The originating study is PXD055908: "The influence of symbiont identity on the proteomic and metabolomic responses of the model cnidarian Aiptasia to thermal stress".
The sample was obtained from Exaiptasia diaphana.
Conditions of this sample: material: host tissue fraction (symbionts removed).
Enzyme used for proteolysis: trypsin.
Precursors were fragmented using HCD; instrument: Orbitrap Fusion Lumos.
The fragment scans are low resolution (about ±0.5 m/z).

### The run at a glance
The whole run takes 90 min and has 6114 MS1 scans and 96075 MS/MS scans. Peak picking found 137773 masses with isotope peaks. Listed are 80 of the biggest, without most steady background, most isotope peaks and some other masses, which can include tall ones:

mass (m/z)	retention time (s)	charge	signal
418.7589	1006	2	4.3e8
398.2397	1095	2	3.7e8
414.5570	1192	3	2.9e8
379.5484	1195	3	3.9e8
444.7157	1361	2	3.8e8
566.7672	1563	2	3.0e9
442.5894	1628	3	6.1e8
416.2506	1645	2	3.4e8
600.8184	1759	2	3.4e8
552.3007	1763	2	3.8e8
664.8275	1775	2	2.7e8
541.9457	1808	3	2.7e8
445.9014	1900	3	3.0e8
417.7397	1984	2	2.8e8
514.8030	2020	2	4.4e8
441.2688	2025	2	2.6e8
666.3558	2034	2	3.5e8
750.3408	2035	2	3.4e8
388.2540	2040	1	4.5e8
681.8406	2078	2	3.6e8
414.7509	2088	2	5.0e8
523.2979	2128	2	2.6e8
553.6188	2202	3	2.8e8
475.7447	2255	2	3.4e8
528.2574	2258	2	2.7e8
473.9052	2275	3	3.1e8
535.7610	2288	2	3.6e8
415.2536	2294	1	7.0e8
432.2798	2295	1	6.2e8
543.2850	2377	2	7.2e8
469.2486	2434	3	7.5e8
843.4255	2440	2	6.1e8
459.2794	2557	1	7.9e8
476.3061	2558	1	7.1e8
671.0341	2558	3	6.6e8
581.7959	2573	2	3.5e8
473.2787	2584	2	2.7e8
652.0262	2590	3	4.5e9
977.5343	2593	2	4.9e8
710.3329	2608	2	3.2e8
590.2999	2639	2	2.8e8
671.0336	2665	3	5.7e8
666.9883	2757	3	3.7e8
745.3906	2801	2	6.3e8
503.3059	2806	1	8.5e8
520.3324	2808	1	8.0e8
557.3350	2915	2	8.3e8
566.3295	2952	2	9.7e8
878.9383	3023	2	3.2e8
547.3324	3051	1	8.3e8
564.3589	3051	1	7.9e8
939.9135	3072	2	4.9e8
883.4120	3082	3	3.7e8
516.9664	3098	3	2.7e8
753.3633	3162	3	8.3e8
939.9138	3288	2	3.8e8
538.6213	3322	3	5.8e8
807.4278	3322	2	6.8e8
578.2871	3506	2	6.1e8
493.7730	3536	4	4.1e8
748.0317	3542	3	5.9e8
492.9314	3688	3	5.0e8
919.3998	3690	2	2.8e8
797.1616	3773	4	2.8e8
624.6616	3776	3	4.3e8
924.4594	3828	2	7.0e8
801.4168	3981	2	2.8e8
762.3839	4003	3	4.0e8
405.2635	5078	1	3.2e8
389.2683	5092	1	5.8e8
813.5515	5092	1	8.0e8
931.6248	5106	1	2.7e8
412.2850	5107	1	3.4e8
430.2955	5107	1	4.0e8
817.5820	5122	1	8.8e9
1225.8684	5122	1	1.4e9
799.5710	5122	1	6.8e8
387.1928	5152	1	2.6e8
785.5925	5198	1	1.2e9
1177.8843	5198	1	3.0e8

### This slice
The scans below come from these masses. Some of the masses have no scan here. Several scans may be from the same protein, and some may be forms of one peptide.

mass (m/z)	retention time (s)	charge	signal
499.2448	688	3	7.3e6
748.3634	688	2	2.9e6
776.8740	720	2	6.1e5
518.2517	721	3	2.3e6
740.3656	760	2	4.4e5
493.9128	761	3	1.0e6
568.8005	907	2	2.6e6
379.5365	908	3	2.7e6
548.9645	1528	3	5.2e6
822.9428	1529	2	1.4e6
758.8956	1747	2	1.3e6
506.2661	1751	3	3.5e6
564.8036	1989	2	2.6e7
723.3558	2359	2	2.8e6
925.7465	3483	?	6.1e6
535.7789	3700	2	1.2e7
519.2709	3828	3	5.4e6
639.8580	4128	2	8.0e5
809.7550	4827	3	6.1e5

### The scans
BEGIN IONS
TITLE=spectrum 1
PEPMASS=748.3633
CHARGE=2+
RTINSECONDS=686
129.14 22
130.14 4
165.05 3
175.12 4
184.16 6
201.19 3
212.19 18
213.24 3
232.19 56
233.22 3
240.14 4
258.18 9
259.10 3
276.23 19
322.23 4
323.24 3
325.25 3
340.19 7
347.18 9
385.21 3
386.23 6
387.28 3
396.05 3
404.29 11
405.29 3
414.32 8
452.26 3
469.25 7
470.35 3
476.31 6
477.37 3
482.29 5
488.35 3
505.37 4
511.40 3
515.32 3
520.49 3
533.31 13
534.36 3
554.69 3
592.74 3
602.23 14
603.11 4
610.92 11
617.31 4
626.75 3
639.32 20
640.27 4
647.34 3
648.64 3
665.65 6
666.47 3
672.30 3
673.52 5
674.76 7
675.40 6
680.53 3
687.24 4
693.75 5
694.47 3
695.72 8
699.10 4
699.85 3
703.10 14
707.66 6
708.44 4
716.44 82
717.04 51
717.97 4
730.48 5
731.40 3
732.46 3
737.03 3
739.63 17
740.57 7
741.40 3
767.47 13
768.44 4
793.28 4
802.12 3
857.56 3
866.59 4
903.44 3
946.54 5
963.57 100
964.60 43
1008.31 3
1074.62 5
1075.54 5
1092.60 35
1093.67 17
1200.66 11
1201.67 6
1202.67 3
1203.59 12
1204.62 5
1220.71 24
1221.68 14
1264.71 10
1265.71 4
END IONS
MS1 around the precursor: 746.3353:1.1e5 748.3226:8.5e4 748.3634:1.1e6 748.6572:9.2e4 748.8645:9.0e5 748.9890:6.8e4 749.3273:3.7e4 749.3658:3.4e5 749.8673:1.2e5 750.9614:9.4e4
Peak identities:
175.12 y1
232.19 y2
347.18 y3
476.31 y4
639.32 y5
767.47 y6
866.59 y7
963.57 y8
1092.60 y9
1220.71 y10
610.92 y10^2
276.23 b2
404.29 b3
533.31 b4
857.56 b7
1264.71 b10
946.54 y8-17
1074.62 y9-18
1075.54 y9-17
1203.59 y10-17
258.18 b2-18
386.23 b3-18
515.32 b4-18
505.37 a4
739.63 parent-18^2
405.29 b3 M+1
477.37 y4 M+1
534.36 b4 M+1
640.27 y5 M+1
768.44 y6 M+1
964.60 y8 M+1
1093.67 y9 M+1
1204.62 y10-17 M+1
1221.68 y10 M+1
1265.71 b10 M+1
Ranked matches:
  M[Oxidation]KQEPVKYEDGR | confident, 99%
Protein: Uncharacterized protein (A0A913XH81)

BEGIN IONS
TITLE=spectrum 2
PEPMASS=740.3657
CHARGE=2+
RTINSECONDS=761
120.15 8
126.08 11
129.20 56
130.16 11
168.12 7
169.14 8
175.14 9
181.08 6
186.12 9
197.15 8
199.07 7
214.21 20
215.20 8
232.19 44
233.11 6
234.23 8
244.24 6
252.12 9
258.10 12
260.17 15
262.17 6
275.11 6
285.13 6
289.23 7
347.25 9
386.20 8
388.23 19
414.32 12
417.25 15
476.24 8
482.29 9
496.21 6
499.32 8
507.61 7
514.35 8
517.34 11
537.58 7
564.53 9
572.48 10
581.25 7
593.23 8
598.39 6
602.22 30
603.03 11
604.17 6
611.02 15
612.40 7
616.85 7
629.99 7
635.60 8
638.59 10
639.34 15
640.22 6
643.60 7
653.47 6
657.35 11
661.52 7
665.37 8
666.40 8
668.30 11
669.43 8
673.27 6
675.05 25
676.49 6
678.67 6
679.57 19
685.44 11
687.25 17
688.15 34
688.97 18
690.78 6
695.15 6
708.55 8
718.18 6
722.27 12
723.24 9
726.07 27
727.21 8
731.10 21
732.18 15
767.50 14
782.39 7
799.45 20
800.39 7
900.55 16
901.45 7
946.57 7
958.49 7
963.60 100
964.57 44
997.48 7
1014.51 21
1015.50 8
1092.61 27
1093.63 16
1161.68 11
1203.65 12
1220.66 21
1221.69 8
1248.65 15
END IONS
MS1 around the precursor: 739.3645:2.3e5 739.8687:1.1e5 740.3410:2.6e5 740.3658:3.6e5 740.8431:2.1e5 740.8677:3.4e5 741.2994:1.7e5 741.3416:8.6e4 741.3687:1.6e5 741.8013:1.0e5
Relative to scan 1, the neutral mass is about 16.00 Da lighter. Recurring here: that scan's y3, y4, y5, y6, y8, y9, y10 and y10^2. Moved by the same mass: scan 1's b2 to 260.17, b3 to 388.23, b4 to 517.34, b10 to 1248.65.
Peak identities:
175.14 y1
347.25 y3
476.24 y4
639.34 y5
767.50 y6
963.60 y8
482.29 y8^2
1092.61 y9
1220.66 y10
611.02 y10^2
675.05 y11^2
260.17 b2
388.23 b3
517.34 b4
1248.65 b10
214.21 y2-18
946.57 y8-17
1203.65 y10-17
499.32 b4-18
685.44 a6
232.19 y2 or a2
640.22 y5 M+1
964.57 y8 M+1
1093.63 y9 M+1
1221.69 y10 M+1
Ranked matches:
  MKQEPVKYEDGR | confident, 99%
Protein: Uncharacterized protein (A0A913XH81)

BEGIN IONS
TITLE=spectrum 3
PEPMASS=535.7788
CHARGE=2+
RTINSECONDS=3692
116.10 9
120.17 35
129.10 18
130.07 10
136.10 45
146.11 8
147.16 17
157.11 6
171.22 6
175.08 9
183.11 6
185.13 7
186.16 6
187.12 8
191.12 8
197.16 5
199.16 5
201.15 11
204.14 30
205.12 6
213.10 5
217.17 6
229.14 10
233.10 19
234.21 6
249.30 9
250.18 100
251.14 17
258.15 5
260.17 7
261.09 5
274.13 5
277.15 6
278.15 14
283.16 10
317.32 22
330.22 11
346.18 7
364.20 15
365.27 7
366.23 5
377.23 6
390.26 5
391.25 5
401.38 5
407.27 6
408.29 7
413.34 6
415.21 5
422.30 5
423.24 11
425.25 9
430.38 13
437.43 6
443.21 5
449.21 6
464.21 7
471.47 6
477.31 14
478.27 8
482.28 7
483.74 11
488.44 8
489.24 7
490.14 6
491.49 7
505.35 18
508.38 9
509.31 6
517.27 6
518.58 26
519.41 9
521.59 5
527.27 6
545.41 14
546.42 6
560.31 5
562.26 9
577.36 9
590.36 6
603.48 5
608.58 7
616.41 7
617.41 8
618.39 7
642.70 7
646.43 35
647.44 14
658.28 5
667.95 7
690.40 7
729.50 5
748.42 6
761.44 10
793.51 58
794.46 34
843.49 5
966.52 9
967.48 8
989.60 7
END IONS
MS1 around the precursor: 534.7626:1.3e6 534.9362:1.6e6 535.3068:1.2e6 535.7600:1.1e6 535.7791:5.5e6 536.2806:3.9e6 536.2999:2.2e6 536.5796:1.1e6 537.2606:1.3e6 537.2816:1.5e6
Peak identities:
147.16 y1
204.14 y2
317.32 y3
430.38 y4
545.41 y5
646.43 y6
793.51 y7
278.15 b2
425.25 b3
129.10 y1-18
187.12 y2-17
413.34 y4-17
260.17 b2-18
407.27 b3-18
408.29 b3-17
250.18 a2
120.17 imm(F)
136.10 imm(Y)
546.42 y5 M+1
647.44 y6 M+1
794.46 y7 M+1
Ranked matches:
  NYFTDLLGK | confident, 99%
Protein: Receptor expression-enhancing protein (A0A913Y7M2)

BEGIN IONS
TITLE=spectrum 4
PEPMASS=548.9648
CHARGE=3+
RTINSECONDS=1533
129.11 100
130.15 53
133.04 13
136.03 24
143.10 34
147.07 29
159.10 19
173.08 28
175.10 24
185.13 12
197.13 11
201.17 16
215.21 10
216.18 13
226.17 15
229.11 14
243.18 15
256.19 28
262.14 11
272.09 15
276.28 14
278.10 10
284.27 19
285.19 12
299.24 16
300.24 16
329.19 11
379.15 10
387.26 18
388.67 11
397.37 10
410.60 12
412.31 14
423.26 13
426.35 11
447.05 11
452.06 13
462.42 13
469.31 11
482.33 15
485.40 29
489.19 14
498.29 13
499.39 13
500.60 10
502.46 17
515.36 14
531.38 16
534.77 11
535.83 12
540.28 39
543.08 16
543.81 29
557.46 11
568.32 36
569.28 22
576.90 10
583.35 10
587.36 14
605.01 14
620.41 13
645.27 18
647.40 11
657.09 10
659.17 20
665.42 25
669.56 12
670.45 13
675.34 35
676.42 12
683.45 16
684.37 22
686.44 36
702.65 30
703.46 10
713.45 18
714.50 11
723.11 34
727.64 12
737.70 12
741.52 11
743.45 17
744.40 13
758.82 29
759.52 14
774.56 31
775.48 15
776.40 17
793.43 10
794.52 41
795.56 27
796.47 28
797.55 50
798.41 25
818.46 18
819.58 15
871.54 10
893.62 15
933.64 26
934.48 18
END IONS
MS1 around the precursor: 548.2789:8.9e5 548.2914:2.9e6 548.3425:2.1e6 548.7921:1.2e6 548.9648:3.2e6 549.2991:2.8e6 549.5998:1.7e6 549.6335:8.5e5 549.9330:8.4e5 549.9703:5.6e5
Peak identities:
147.07 y1
262.14 y2
489.19 y4
675.34 y6
774.56 y7
702.65 y13^2
515.36 b5
743.45 b7
871.54 b8
129.11 y1-18
676.42 y6 M+1
775.48 y7 M+1
Ranked matches:
  KIDSAIDKVGEQVDK | confident, 99%
Protein: Receptor expression-enhancing protein (A0A913Y7M2)

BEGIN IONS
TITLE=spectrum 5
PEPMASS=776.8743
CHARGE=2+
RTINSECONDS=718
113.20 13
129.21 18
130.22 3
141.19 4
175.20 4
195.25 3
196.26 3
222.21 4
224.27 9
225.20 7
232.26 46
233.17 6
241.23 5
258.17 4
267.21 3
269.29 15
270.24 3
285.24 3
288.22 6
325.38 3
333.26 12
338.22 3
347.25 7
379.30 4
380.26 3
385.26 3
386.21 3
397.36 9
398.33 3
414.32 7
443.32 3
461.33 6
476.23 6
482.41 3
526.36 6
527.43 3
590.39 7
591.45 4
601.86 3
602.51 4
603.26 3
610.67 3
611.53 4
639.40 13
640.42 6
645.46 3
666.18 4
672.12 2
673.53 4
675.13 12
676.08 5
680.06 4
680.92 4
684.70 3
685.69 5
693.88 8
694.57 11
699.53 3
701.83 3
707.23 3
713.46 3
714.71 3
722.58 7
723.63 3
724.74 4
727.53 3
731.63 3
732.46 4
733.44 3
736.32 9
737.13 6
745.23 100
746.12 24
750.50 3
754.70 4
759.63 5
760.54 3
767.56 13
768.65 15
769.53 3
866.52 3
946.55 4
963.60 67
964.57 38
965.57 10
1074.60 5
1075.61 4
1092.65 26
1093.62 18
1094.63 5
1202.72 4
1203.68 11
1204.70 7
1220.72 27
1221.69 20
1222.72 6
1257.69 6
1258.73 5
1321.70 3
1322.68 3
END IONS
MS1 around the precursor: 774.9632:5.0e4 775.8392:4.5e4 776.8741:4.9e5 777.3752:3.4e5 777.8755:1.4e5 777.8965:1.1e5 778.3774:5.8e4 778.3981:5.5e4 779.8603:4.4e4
Relative to scan 1, the neutral mass is about 57.02 Da heavier. Shared peaks include scan 1's y3, y4, y5, y6, y7, y8, y9 and y10. Moved by the same mass: scan 1's b2 to 333.26, b3 to 461.33, b4 to 590.39, b10 to 1321.70.
Peak identities:
175.20 y1
232.26 y2
347.25 y3
476.23 y4
639.40 y5
767.56 y6
866.52 y7
963.60 y8
1092.65 y9
1220.72 y10
675.13 y11^2
333.26 b2
461.33 b3
590.39 b4
1321.70 b10
750.50 y6-17
946.55 y8-17
1074.60 y9-18
1202.72 y10-18
1203.68 y10-17
443.32 b3-18
591.45 b4 M+1
640.42 y5 M+1
964.57 y8 M+1
1093.62 y9 M+1
1204.70 y10-17 M+1
1221.69 y10 M+1
1322.68 b10 M+1
Ranked matches:
  [Carbamidomethyl]-M[Oxidation]KQEPVKYEDGR | fairly confident, 90%
Protein: Uncharacterized protein (A0A913XH81)

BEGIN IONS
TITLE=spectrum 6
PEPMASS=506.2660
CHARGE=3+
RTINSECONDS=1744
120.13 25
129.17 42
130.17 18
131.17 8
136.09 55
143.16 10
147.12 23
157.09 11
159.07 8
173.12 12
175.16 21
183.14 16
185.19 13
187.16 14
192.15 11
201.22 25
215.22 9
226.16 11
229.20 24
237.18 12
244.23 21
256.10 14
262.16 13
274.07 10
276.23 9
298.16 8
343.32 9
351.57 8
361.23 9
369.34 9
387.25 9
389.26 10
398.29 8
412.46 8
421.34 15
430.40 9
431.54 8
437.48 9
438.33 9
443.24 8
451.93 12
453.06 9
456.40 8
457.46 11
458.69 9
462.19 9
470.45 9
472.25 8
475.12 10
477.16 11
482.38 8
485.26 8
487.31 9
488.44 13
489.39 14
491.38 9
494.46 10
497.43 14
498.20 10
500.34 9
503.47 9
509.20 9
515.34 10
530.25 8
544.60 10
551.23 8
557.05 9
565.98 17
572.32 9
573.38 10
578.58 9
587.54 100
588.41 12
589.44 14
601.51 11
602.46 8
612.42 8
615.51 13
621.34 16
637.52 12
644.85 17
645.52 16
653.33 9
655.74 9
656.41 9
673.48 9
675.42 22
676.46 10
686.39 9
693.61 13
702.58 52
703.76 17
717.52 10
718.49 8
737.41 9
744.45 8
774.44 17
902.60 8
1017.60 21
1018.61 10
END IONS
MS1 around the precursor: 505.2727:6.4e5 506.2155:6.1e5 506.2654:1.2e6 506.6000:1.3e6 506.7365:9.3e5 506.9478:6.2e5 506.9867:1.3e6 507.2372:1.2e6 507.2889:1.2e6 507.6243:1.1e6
Against scan 4, the neutral mass is about 128.10 Da lighter. Recurring here: scan 4's y1, y2, y4, y6, y7 and y13^2. Shifted by that mass: scan 4's b5 to 387.25 (b4 here).
Peak identities:
147.12 y1
262.16 y2
361.23 y3
489.39 y4
675.42 y6
774.44 y7
902.60 y8
451.93 y8^2
1017.60 y9
565.98 y10^2
601.51 y11^2
702.58 y13^2
229.20 b2
387.25 b4
500.34 b5
129.17 y1-18
244.23 y2-18
482.38 b5-18
201.22 a2
676.46 y6 M+1
1018.61 y9 M+1
Ranked matches:
  IDSAIDKVGEQVDK | confident, 99%
Protein: Receptor expression-enhancing protein (A0A913Y7M2)

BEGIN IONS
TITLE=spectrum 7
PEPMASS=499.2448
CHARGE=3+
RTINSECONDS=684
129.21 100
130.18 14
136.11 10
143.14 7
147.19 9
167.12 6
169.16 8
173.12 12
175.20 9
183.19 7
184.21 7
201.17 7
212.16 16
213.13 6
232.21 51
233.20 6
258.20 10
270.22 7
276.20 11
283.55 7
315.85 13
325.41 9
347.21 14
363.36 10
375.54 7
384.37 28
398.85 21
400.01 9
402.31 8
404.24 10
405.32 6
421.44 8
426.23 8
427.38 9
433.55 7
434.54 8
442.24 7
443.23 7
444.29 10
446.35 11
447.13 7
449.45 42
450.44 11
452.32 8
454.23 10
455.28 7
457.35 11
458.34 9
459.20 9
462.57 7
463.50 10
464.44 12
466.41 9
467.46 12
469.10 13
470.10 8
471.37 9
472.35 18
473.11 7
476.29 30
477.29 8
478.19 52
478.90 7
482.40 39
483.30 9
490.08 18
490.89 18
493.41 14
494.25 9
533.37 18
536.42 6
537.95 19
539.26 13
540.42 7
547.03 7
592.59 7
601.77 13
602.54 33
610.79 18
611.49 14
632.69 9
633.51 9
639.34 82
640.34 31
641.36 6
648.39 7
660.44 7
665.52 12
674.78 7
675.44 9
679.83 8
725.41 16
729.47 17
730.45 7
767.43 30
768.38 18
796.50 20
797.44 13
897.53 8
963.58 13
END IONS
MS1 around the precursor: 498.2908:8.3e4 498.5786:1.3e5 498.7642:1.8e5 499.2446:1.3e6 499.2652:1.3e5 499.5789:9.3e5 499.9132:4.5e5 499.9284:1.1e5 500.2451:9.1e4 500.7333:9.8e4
Same neutral mass as scan 1, in a different charge state and at about the same time. Shared peaks include scan 1's y1, y2, y3, y4, y5, y6, y8 and y10^2.
Peak identities:
175.20 y1
232.21 y2
347.21 y3
476.29 y4
639.34 y5
767.43 y6
384.37 y6^2
963.58 y8
482.40 y8^2
547.03 y9^2
610.79 y10^2
276.20 b2
404.24 b3
533.37 b4
729.47 b6
459.20 y4-17
258.20 b2-18
493.41 parent-18^3
136.11 imm(Y)
477.29 y4 M+1
640.34 y5 M+1
730.45 b6 M+1
768.38 y6 M+1
Ranked matches:
  M[Oxidation]KQEPVKYEDGR | confident, 99%
Protein: Uncharacterized protein (A0A913XH81)

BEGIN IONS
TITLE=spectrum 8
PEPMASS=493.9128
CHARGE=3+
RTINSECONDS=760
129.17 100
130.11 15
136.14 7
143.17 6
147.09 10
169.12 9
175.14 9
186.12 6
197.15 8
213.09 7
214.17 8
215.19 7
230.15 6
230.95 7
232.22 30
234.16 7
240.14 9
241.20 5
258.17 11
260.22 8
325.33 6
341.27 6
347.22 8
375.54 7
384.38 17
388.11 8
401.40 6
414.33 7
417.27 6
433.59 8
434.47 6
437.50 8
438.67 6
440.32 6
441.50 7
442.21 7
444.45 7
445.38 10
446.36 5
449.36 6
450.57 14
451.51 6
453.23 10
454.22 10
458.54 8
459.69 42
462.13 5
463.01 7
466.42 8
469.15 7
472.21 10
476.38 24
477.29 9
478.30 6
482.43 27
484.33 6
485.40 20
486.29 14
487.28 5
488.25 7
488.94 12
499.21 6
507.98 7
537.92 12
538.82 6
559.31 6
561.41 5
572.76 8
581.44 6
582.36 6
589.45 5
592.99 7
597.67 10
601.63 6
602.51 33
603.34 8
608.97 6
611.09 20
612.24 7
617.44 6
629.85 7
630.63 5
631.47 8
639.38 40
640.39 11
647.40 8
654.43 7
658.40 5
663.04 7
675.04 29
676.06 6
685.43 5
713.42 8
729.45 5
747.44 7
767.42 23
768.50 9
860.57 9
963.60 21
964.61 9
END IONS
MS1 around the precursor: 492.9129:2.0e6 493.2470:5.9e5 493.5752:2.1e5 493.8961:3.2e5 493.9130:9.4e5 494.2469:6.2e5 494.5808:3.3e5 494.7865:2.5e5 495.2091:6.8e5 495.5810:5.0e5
Same neutral mass as scan 2, at another charge and at about the same time. The peaks in common include that scan's y3, y4, y5, y6, y8, y8^2, y10^2 and y11^2.
Peak identities:
175.14 y1
232.22 y2
347.22 y3
476.38 y4
639.38 y5
767.42 y6
384.38 y6^2
963.60 y8
482.43 y8^2
611.09 y10^2
675.04 y11^2
450.57 y11^3
260.22 b2
713.42 b6
214.17 y2-18
136.14 imm(Y)
477.29 y4 M+1
640.39 y5 M+1
768.50 y6 M+1
964.61 y8 M+1
Ranked matches:
  MKQEPVKYEDGR | confident, 99%
Protein: Uncharacterized protein (A0A913XH81)

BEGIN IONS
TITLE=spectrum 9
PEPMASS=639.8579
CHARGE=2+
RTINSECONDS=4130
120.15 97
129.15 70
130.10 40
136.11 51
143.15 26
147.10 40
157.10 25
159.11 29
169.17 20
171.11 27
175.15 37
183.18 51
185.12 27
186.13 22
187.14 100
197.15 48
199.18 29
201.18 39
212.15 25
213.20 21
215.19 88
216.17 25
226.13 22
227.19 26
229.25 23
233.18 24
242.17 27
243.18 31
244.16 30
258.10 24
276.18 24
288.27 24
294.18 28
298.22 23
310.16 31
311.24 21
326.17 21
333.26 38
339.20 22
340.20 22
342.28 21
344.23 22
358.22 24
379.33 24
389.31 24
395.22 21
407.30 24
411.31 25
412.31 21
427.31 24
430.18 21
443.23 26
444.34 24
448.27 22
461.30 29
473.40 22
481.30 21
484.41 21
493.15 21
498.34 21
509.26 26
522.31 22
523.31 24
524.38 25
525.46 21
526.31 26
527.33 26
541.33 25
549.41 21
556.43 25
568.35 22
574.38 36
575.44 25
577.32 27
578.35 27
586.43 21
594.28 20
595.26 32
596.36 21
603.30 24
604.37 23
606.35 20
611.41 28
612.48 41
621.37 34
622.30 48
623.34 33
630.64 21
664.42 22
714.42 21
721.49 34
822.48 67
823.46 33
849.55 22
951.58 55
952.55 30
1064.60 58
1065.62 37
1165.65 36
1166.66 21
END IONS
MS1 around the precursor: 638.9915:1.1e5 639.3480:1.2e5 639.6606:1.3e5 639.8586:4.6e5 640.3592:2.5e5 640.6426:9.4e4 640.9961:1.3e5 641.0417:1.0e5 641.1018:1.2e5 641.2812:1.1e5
Peak identities:
147.10 y1
333.26 y2
461.30 y3
574.38 y4
721.49 y5
822.48 y6
951.58 y7
1064.60 y8
1165.65 y9
215.19 b2
129.15 y1-18
197.15 b2-18
310.16 b3-18
187.14 a2
120.15 imm(F)
159.11 imm(W)
823.46 y6 M+1
952.55 y7 M+1
1065.62 y8 M+1
1166.66 y9 M+1
Ranked matches:
  ITLETFLQWK | confident, 99%
Protein: C3H1-type domain-containing protein (A0A913WR49)

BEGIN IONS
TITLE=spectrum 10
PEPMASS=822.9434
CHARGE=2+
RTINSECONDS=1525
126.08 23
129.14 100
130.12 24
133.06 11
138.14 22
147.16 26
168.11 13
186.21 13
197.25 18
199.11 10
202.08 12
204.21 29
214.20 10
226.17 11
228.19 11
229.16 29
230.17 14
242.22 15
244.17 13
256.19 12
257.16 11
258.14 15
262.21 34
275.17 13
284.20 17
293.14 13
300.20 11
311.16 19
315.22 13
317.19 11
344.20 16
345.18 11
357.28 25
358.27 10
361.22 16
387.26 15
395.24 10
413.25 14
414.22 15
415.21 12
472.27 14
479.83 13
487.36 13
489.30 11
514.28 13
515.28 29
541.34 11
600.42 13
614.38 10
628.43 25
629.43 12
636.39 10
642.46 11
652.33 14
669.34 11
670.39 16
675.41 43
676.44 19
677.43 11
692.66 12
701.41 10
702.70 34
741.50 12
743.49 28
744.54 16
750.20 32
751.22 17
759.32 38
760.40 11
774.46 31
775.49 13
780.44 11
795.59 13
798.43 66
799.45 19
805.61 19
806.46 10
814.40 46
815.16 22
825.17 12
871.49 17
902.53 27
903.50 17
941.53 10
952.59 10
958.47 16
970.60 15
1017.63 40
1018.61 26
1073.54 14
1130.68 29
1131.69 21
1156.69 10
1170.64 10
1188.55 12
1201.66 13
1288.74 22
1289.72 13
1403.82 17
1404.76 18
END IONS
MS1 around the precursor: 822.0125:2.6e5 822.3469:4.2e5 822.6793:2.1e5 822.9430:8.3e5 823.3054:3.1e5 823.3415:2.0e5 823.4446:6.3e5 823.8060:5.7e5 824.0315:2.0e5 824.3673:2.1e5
Same neutral mass as scan 4, at another charge and at about the same time. Recurring here: that scan's b7, b8, y1, y2, y4, y6, y7 and y13^2.
Peak identities:
147.16 y1
262.21 y2
361.22 y3
489.30 y4
675.41 y6
774.46 y7
902.53 y8
1017.63 y9
1130.68 y10
1201.66 y11
1288.74 y12
1403.82 y13
702.70 y13^2
759.32 y14^2
242.22 b2
357.28 b3
515.28 b5
628.43 b6
743.49 b7
871.49 b8
970.60 b9
1156.69 b11
129.14 y1-18
244.17 y2-18
344.20 y3-17
472.27 y4-17
952.59 b9-18
214.20 a2
487.36 a5
600.42 a6
750.20 b14^2 or y14-18^2
814.40 parent-18^2
629.43 b6 M+1
676.44 y6 M+1
744.54 b7 M+1
775.49 y7 M+1
903.50 y8 M+1
1018.61 y9 M+1
1131.69 y10 M+1
1289.72 y12 M+1
1404.76 y13 M+1
Ranked matches:
  KIDSAIDKVGEQVDK | confident, 99%
Protein: Receptor expression-enhancing protein (A0A913Y7M2)

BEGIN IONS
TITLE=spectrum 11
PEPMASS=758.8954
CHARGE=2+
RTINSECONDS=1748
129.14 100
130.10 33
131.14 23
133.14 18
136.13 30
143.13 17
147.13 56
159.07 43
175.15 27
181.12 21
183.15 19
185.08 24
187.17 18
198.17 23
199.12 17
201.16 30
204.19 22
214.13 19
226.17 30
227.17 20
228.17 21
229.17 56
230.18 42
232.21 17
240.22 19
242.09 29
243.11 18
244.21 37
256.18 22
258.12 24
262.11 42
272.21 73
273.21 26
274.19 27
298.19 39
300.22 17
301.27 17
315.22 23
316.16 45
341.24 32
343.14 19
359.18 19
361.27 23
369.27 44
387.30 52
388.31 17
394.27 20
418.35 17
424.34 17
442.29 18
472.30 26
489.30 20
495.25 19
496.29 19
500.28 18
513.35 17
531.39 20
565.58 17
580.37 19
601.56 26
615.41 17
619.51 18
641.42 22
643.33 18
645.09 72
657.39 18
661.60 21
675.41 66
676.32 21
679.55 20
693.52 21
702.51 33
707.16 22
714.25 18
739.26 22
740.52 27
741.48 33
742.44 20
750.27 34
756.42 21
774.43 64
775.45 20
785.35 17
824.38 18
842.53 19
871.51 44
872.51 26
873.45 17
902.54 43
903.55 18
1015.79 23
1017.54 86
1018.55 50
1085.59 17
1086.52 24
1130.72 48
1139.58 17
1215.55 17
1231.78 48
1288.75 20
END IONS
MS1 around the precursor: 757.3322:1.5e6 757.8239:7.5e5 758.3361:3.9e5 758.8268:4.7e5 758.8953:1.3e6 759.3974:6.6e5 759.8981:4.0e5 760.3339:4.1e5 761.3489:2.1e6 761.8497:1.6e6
The same neutral mass as scan 6, at another charge and at about the same time. Recurring here: that scan's y3, y4, y6, y7, y8, y9, y11^2 and y13^2.
Peak identities:
147.13 y1
262.11 y2
361.27 y3
489.30 y4
675.41 y6
774.43 y7
902.54 y8
1017.54 y9
1130.72 y10
601.56 y11^2
1288.75 y12
645.09 y12^2
702.51 y13^2
229.17 b2
316.16 b3
387.30 b4
500.28 b5
615.41 b6
842.53 b8
129.14 y1-18
657.39 y6-18
756.42 y7-18
298.19 b3-18
369.27 b4-18
1139.58 b11-17
201.16 a2
359.18 a4
472.30 a5 or y4-17
750.27 parent-18^2
388.31 b4 M+1
676.32 y6 M+1
775.45 y7 M+1
903.55 y8 M+1
1018.55 y9 M+1
Ranked matches:
  IDSAIDKVGEQVDK | confident, 99%
Protein: Receptor expression-enhancing protein (A0A913Y7M2)

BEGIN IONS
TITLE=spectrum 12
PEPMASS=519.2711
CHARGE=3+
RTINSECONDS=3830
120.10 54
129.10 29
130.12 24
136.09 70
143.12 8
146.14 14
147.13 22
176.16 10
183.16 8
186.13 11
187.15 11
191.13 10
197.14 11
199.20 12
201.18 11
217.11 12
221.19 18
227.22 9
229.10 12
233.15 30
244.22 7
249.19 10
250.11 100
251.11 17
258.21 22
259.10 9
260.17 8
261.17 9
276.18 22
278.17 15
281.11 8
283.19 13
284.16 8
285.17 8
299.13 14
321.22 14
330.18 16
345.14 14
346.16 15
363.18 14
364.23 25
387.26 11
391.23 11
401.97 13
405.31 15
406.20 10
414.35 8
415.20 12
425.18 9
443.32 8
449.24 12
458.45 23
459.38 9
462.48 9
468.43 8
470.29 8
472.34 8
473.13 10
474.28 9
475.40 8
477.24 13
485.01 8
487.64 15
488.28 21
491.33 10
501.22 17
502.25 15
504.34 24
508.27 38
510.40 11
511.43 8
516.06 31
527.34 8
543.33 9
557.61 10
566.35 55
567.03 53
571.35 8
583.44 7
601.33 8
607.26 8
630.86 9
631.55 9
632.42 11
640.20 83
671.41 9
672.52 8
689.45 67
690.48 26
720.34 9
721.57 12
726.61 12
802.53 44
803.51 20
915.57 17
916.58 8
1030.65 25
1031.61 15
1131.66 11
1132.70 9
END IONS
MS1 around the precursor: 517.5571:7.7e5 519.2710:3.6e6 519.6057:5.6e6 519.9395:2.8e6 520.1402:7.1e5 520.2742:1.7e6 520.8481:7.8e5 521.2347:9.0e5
Relative to scan 3, this peptide measures about 485.25 Da heavier. The peaks in common include that scan's b2 and y1. Shifted by that mass: that scan's y2 to 689.45 (y6 here), y3 to 802.53 (y7 here), y4 to 915.57 (y8 here), y5 to 1030.65 (y9 here), y6 to 1131.66 (y10 here).
Peak identities:
147.13 y1
276.18 y2
405.31 y3
504.34 y4
632.42 y5
689.45 y6
802.53 y7
401.97 y7^2
915.57 y8
458.45 y8^2
1030.65 y9
516.06 y9^2
1131.66 y10
566.35 y10^2
640.20 y11^2
721.57 y12^2
278.17 b2
258.21 y2-18
387.26 y3-18
261.17 b2-17
508.27 b4-18
250.11 a2
120.10 imm(F)
136.09 imm(Y)
690.48 y6 M+1
803.51 y7 M+1
916.58 y8 M+1
1031.61 y9 M+1
1132.70 y10 M+1
Ranked matches:
  NYFTDLLGKVEEK | confident, 99%
Protein: Receptor expression-enhancing protein (A0A913Y7M2)

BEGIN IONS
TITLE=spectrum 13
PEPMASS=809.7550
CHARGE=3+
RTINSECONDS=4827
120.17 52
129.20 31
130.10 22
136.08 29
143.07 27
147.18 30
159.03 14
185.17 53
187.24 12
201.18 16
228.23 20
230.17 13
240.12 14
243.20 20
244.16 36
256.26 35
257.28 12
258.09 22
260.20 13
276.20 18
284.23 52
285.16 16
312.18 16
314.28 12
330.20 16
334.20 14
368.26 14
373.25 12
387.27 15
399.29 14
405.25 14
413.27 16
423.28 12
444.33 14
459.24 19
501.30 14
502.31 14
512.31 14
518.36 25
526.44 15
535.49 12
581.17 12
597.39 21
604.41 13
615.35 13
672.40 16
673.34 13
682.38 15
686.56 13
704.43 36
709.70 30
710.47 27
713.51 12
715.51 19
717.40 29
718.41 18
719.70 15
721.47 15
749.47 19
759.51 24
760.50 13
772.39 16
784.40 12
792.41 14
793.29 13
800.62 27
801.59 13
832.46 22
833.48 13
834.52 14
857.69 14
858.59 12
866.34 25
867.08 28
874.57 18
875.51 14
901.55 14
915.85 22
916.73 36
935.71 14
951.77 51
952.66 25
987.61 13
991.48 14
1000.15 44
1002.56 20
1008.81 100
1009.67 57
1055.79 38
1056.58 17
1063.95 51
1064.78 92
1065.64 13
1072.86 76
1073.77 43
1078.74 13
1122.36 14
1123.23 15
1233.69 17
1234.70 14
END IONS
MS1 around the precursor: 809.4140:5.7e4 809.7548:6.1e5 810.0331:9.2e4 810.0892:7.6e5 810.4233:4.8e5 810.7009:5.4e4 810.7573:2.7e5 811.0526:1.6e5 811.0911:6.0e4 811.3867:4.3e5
Peak identities:
147.18 y1
276.20 y2
405.25 y3
518.36 y4
704.43 y5
832.46 y6
951.77 y16^2
1008.81 y17^2
1072.86 y18^2
1122.36 y19^2
185.17 b2
284.23 b3
526.44 b5
597.39 b6
129.20 y1-18
387.27 y3-18
792.41 b8-18
256.26 a3
159.03 imm(W)
833.48 y6 M+1
Ranked matches:
  [Acetyl]-AAVQNAVNTAKENLEKWLEEK | confident, 99%
Protein: Receptor expression-enhancing protein (A0A913Y7M2)

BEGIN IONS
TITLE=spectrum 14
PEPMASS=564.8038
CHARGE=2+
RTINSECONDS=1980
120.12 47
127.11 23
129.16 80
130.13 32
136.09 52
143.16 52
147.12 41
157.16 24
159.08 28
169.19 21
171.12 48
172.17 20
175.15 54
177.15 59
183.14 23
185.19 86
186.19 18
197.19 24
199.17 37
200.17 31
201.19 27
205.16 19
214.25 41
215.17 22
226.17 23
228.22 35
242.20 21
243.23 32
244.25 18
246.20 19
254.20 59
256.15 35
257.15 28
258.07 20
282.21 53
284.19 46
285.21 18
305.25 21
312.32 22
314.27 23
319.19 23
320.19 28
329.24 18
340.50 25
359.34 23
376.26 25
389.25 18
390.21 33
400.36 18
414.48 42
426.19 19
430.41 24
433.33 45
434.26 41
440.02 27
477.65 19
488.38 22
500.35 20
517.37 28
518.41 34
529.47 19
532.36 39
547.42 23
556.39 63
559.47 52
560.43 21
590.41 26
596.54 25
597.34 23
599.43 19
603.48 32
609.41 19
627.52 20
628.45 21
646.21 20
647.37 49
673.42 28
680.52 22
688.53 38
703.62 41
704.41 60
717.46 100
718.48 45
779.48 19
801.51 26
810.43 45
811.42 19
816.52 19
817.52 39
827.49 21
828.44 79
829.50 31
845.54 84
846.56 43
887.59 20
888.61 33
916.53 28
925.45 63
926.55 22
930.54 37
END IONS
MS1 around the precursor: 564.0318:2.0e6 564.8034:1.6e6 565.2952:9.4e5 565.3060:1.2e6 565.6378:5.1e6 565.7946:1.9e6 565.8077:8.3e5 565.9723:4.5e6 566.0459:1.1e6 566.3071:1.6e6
Relative to scan 13, this peptide measures about 1298.65 Da lighter. Shared peaks include scan 13's b2, b3 and y1. Moved by the same mass, divided by the ion's charge: scan 13's y17^2 to 359.34 (y7^2 here).
Peak identities:
147.12 y1
319.19 y3
433.33 y4
532.36 y5
603.48 y6
717.46 y7
359.34 y7^2
845.54 y8
185.19 b2
284.19 b3
810.43 b8
129.16 y1-18
827.49 y8-18
157.16 a2
256.15 a3
718.48 y7 M+1
811.42 b8 M+1
846.56 y8 M+1
Ranked matches:
  [Acetyl]-AAVQNAVNTAK | confident, 99%
Protein: Receptor expression-enhancing protein (A0A913Y7M2)

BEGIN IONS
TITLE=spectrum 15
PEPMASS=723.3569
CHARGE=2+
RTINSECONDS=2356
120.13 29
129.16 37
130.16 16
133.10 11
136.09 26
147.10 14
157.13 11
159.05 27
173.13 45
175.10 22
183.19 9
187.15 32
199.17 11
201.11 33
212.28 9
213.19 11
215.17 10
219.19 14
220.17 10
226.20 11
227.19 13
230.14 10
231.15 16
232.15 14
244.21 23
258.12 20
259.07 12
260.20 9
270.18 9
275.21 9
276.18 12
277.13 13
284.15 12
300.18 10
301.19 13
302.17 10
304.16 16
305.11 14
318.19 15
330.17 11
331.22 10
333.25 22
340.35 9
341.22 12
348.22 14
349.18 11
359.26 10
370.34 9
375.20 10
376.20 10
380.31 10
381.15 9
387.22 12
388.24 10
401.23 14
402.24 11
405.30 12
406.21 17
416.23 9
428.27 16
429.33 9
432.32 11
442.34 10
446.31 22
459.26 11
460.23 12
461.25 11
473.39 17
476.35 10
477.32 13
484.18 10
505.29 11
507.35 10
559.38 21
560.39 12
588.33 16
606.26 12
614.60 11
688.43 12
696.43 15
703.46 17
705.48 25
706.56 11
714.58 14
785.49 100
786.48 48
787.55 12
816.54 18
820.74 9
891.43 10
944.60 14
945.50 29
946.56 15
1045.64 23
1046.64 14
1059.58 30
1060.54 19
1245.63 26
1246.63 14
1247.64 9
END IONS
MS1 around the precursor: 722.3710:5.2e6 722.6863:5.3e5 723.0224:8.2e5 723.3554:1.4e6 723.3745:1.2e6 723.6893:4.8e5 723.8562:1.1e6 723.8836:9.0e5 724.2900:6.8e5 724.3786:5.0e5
Peak identities:
175.10 y1
232.15 y2
333.25 y3
446.31 y4
559.38 y5
688.43 y6
785.49 y7
945.50 y8
1059.58 y9
1245.63 y11
201.11 b2
258.12 b3
387.22 b4
157.13 y1-18
215.17 y2-17
428.27 y4-18
183.19 b2-18
484.18 b5-17
173.13 a2
230.14 a3
359.26 a4
473.39 y8^2 or a5
714.58 parent-18^2
786.48 y7 M+1
946.56 y8 M+1
1060.54 y9 M+1
1246.63 y11 M+1
Ranked matches:
  SLGENC[Carbamidomethyl]PELLTGR | confident, 99%
Protein: FZ domain-containing protein (A0A913XTB6)

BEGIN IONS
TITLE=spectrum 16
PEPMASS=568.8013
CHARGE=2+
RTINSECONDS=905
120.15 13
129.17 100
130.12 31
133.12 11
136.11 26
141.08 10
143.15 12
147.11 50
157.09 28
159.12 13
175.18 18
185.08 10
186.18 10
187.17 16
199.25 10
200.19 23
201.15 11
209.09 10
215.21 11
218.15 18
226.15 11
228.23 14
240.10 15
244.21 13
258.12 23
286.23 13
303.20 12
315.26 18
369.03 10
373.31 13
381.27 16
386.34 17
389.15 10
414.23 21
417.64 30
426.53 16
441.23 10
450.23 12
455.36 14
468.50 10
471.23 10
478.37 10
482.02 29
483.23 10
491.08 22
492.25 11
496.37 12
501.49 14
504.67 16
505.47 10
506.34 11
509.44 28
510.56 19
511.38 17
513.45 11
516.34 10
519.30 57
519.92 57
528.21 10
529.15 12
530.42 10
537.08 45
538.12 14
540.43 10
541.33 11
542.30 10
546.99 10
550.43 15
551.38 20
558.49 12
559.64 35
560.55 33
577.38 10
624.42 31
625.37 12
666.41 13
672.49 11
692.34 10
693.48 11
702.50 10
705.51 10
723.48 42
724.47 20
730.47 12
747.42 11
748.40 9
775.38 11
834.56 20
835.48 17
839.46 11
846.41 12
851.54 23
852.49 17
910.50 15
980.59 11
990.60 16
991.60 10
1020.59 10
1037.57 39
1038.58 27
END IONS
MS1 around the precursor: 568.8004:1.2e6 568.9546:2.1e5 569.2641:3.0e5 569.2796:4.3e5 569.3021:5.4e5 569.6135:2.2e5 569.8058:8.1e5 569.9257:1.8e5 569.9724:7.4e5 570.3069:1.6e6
Peak identities:
147.11 y1
218.15 y2
381.27 y3
509.44 y4
624.42 y5
723.48 y6
851.54 y7
980.59 y8
1037.57 y9
519.30 y9^2
157.09 b2
286.23 b3
414.23 b4
990.60 b9
200.19 y2-18
1020.59 y9-17
129.17 a2
258.12 a3
559.64 parent-18^2
136.11 imm(Y)
625.37 y5 M+1
724.47 y6 M+1
991.60 b9 M+1
1038.58 y9 M+1
Ranked matches:
  VGEQVDKYAK | confident, 99%
Protein: Receptor expression-enhancing protein (A0A913Y7M2)

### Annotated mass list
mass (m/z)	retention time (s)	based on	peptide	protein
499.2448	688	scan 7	M[Oxidation]KQEPVKYEDGR	Uncharacterized protein (A0A913XH81)
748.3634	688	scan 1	M[Oxidation]KQEPVKYEDGR	Uncharacterized protein (A0A913XH81)
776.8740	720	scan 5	[Carbamidomethyl]-M[Oxidation]KQEPVKYEDGR	Uncharacterized protein (A0A913XH81)
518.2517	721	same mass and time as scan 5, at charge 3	[Carbamidomethyl]-M[Oxidation]KQEPVKYEDGR	Uncharacterized protein (A0A913XH81)
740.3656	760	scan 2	MKQEPVKYEDGR	Uncharacterized protein (A0A913XH81)
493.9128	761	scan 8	MKQEPVKYEDGR	Uncharacterized protein (A0A913XH81)
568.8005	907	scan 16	VGEQVDKYAK	Receptor expression-enhancing protein (A0A913Y7M2)
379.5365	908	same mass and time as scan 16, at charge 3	VGEQVDKYAK	Receptor expression-enhancing protein (A0A913Y7M2)
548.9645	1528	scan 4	KIDSAIDKVGEQVDK	Receptor expression-enhancing protein (A0A913Y7M2)
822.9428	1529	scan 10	KIDSAIDKVGEQVDK	Receptor expression-enhancing protein (A0A913Y7M2)
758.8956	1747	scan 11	IDSAIDKVGEQVDK	Receptor expression-enhancing protein (A0A913Y7M2)
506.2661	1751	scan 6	IDSAIDKVGEQVDK	Receptor expression-enhancing protein (A0A913Y7M2)
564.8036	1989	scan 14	[Acetyl]-AAVQNAVNTAK	Receptor expression-enhancing protein (A0A913Y7M2)
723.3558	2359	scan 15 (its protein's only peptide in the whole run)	SLGENC[Carbamidomethyl]PELLTGR	FZ domain-containing protein (A0A913XTB6) (rests on one peptide)
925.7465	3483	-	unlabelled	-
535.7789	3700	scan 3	NYFTDLLGK	Receptor expression-enhancing protein (A0A913Y7M2)
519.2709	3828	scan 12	NYFTDLLGKVEEK	Receptor expression-enhancing protein (A0A913Y7M2)
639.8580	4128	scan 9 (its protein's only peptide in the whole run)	ITLETFLQWK	C3H1-type domain-containing protein (A0A913WR49) (rests on one peptide)
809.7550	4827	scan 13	[Acetyl]-AAVQNAVNTAKENLEKWLEEK	Receptor expression-enhancing protein (A0A913Y7M2)

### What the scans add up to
- Scans 3, 4, 6, 10, 11, 12, 13, 14 and 16: 7 peptides of Receptor expression-enhancing protein (A0A913Y7M2). These scans cover residues 2-35 and 157-174 of its 195 residues.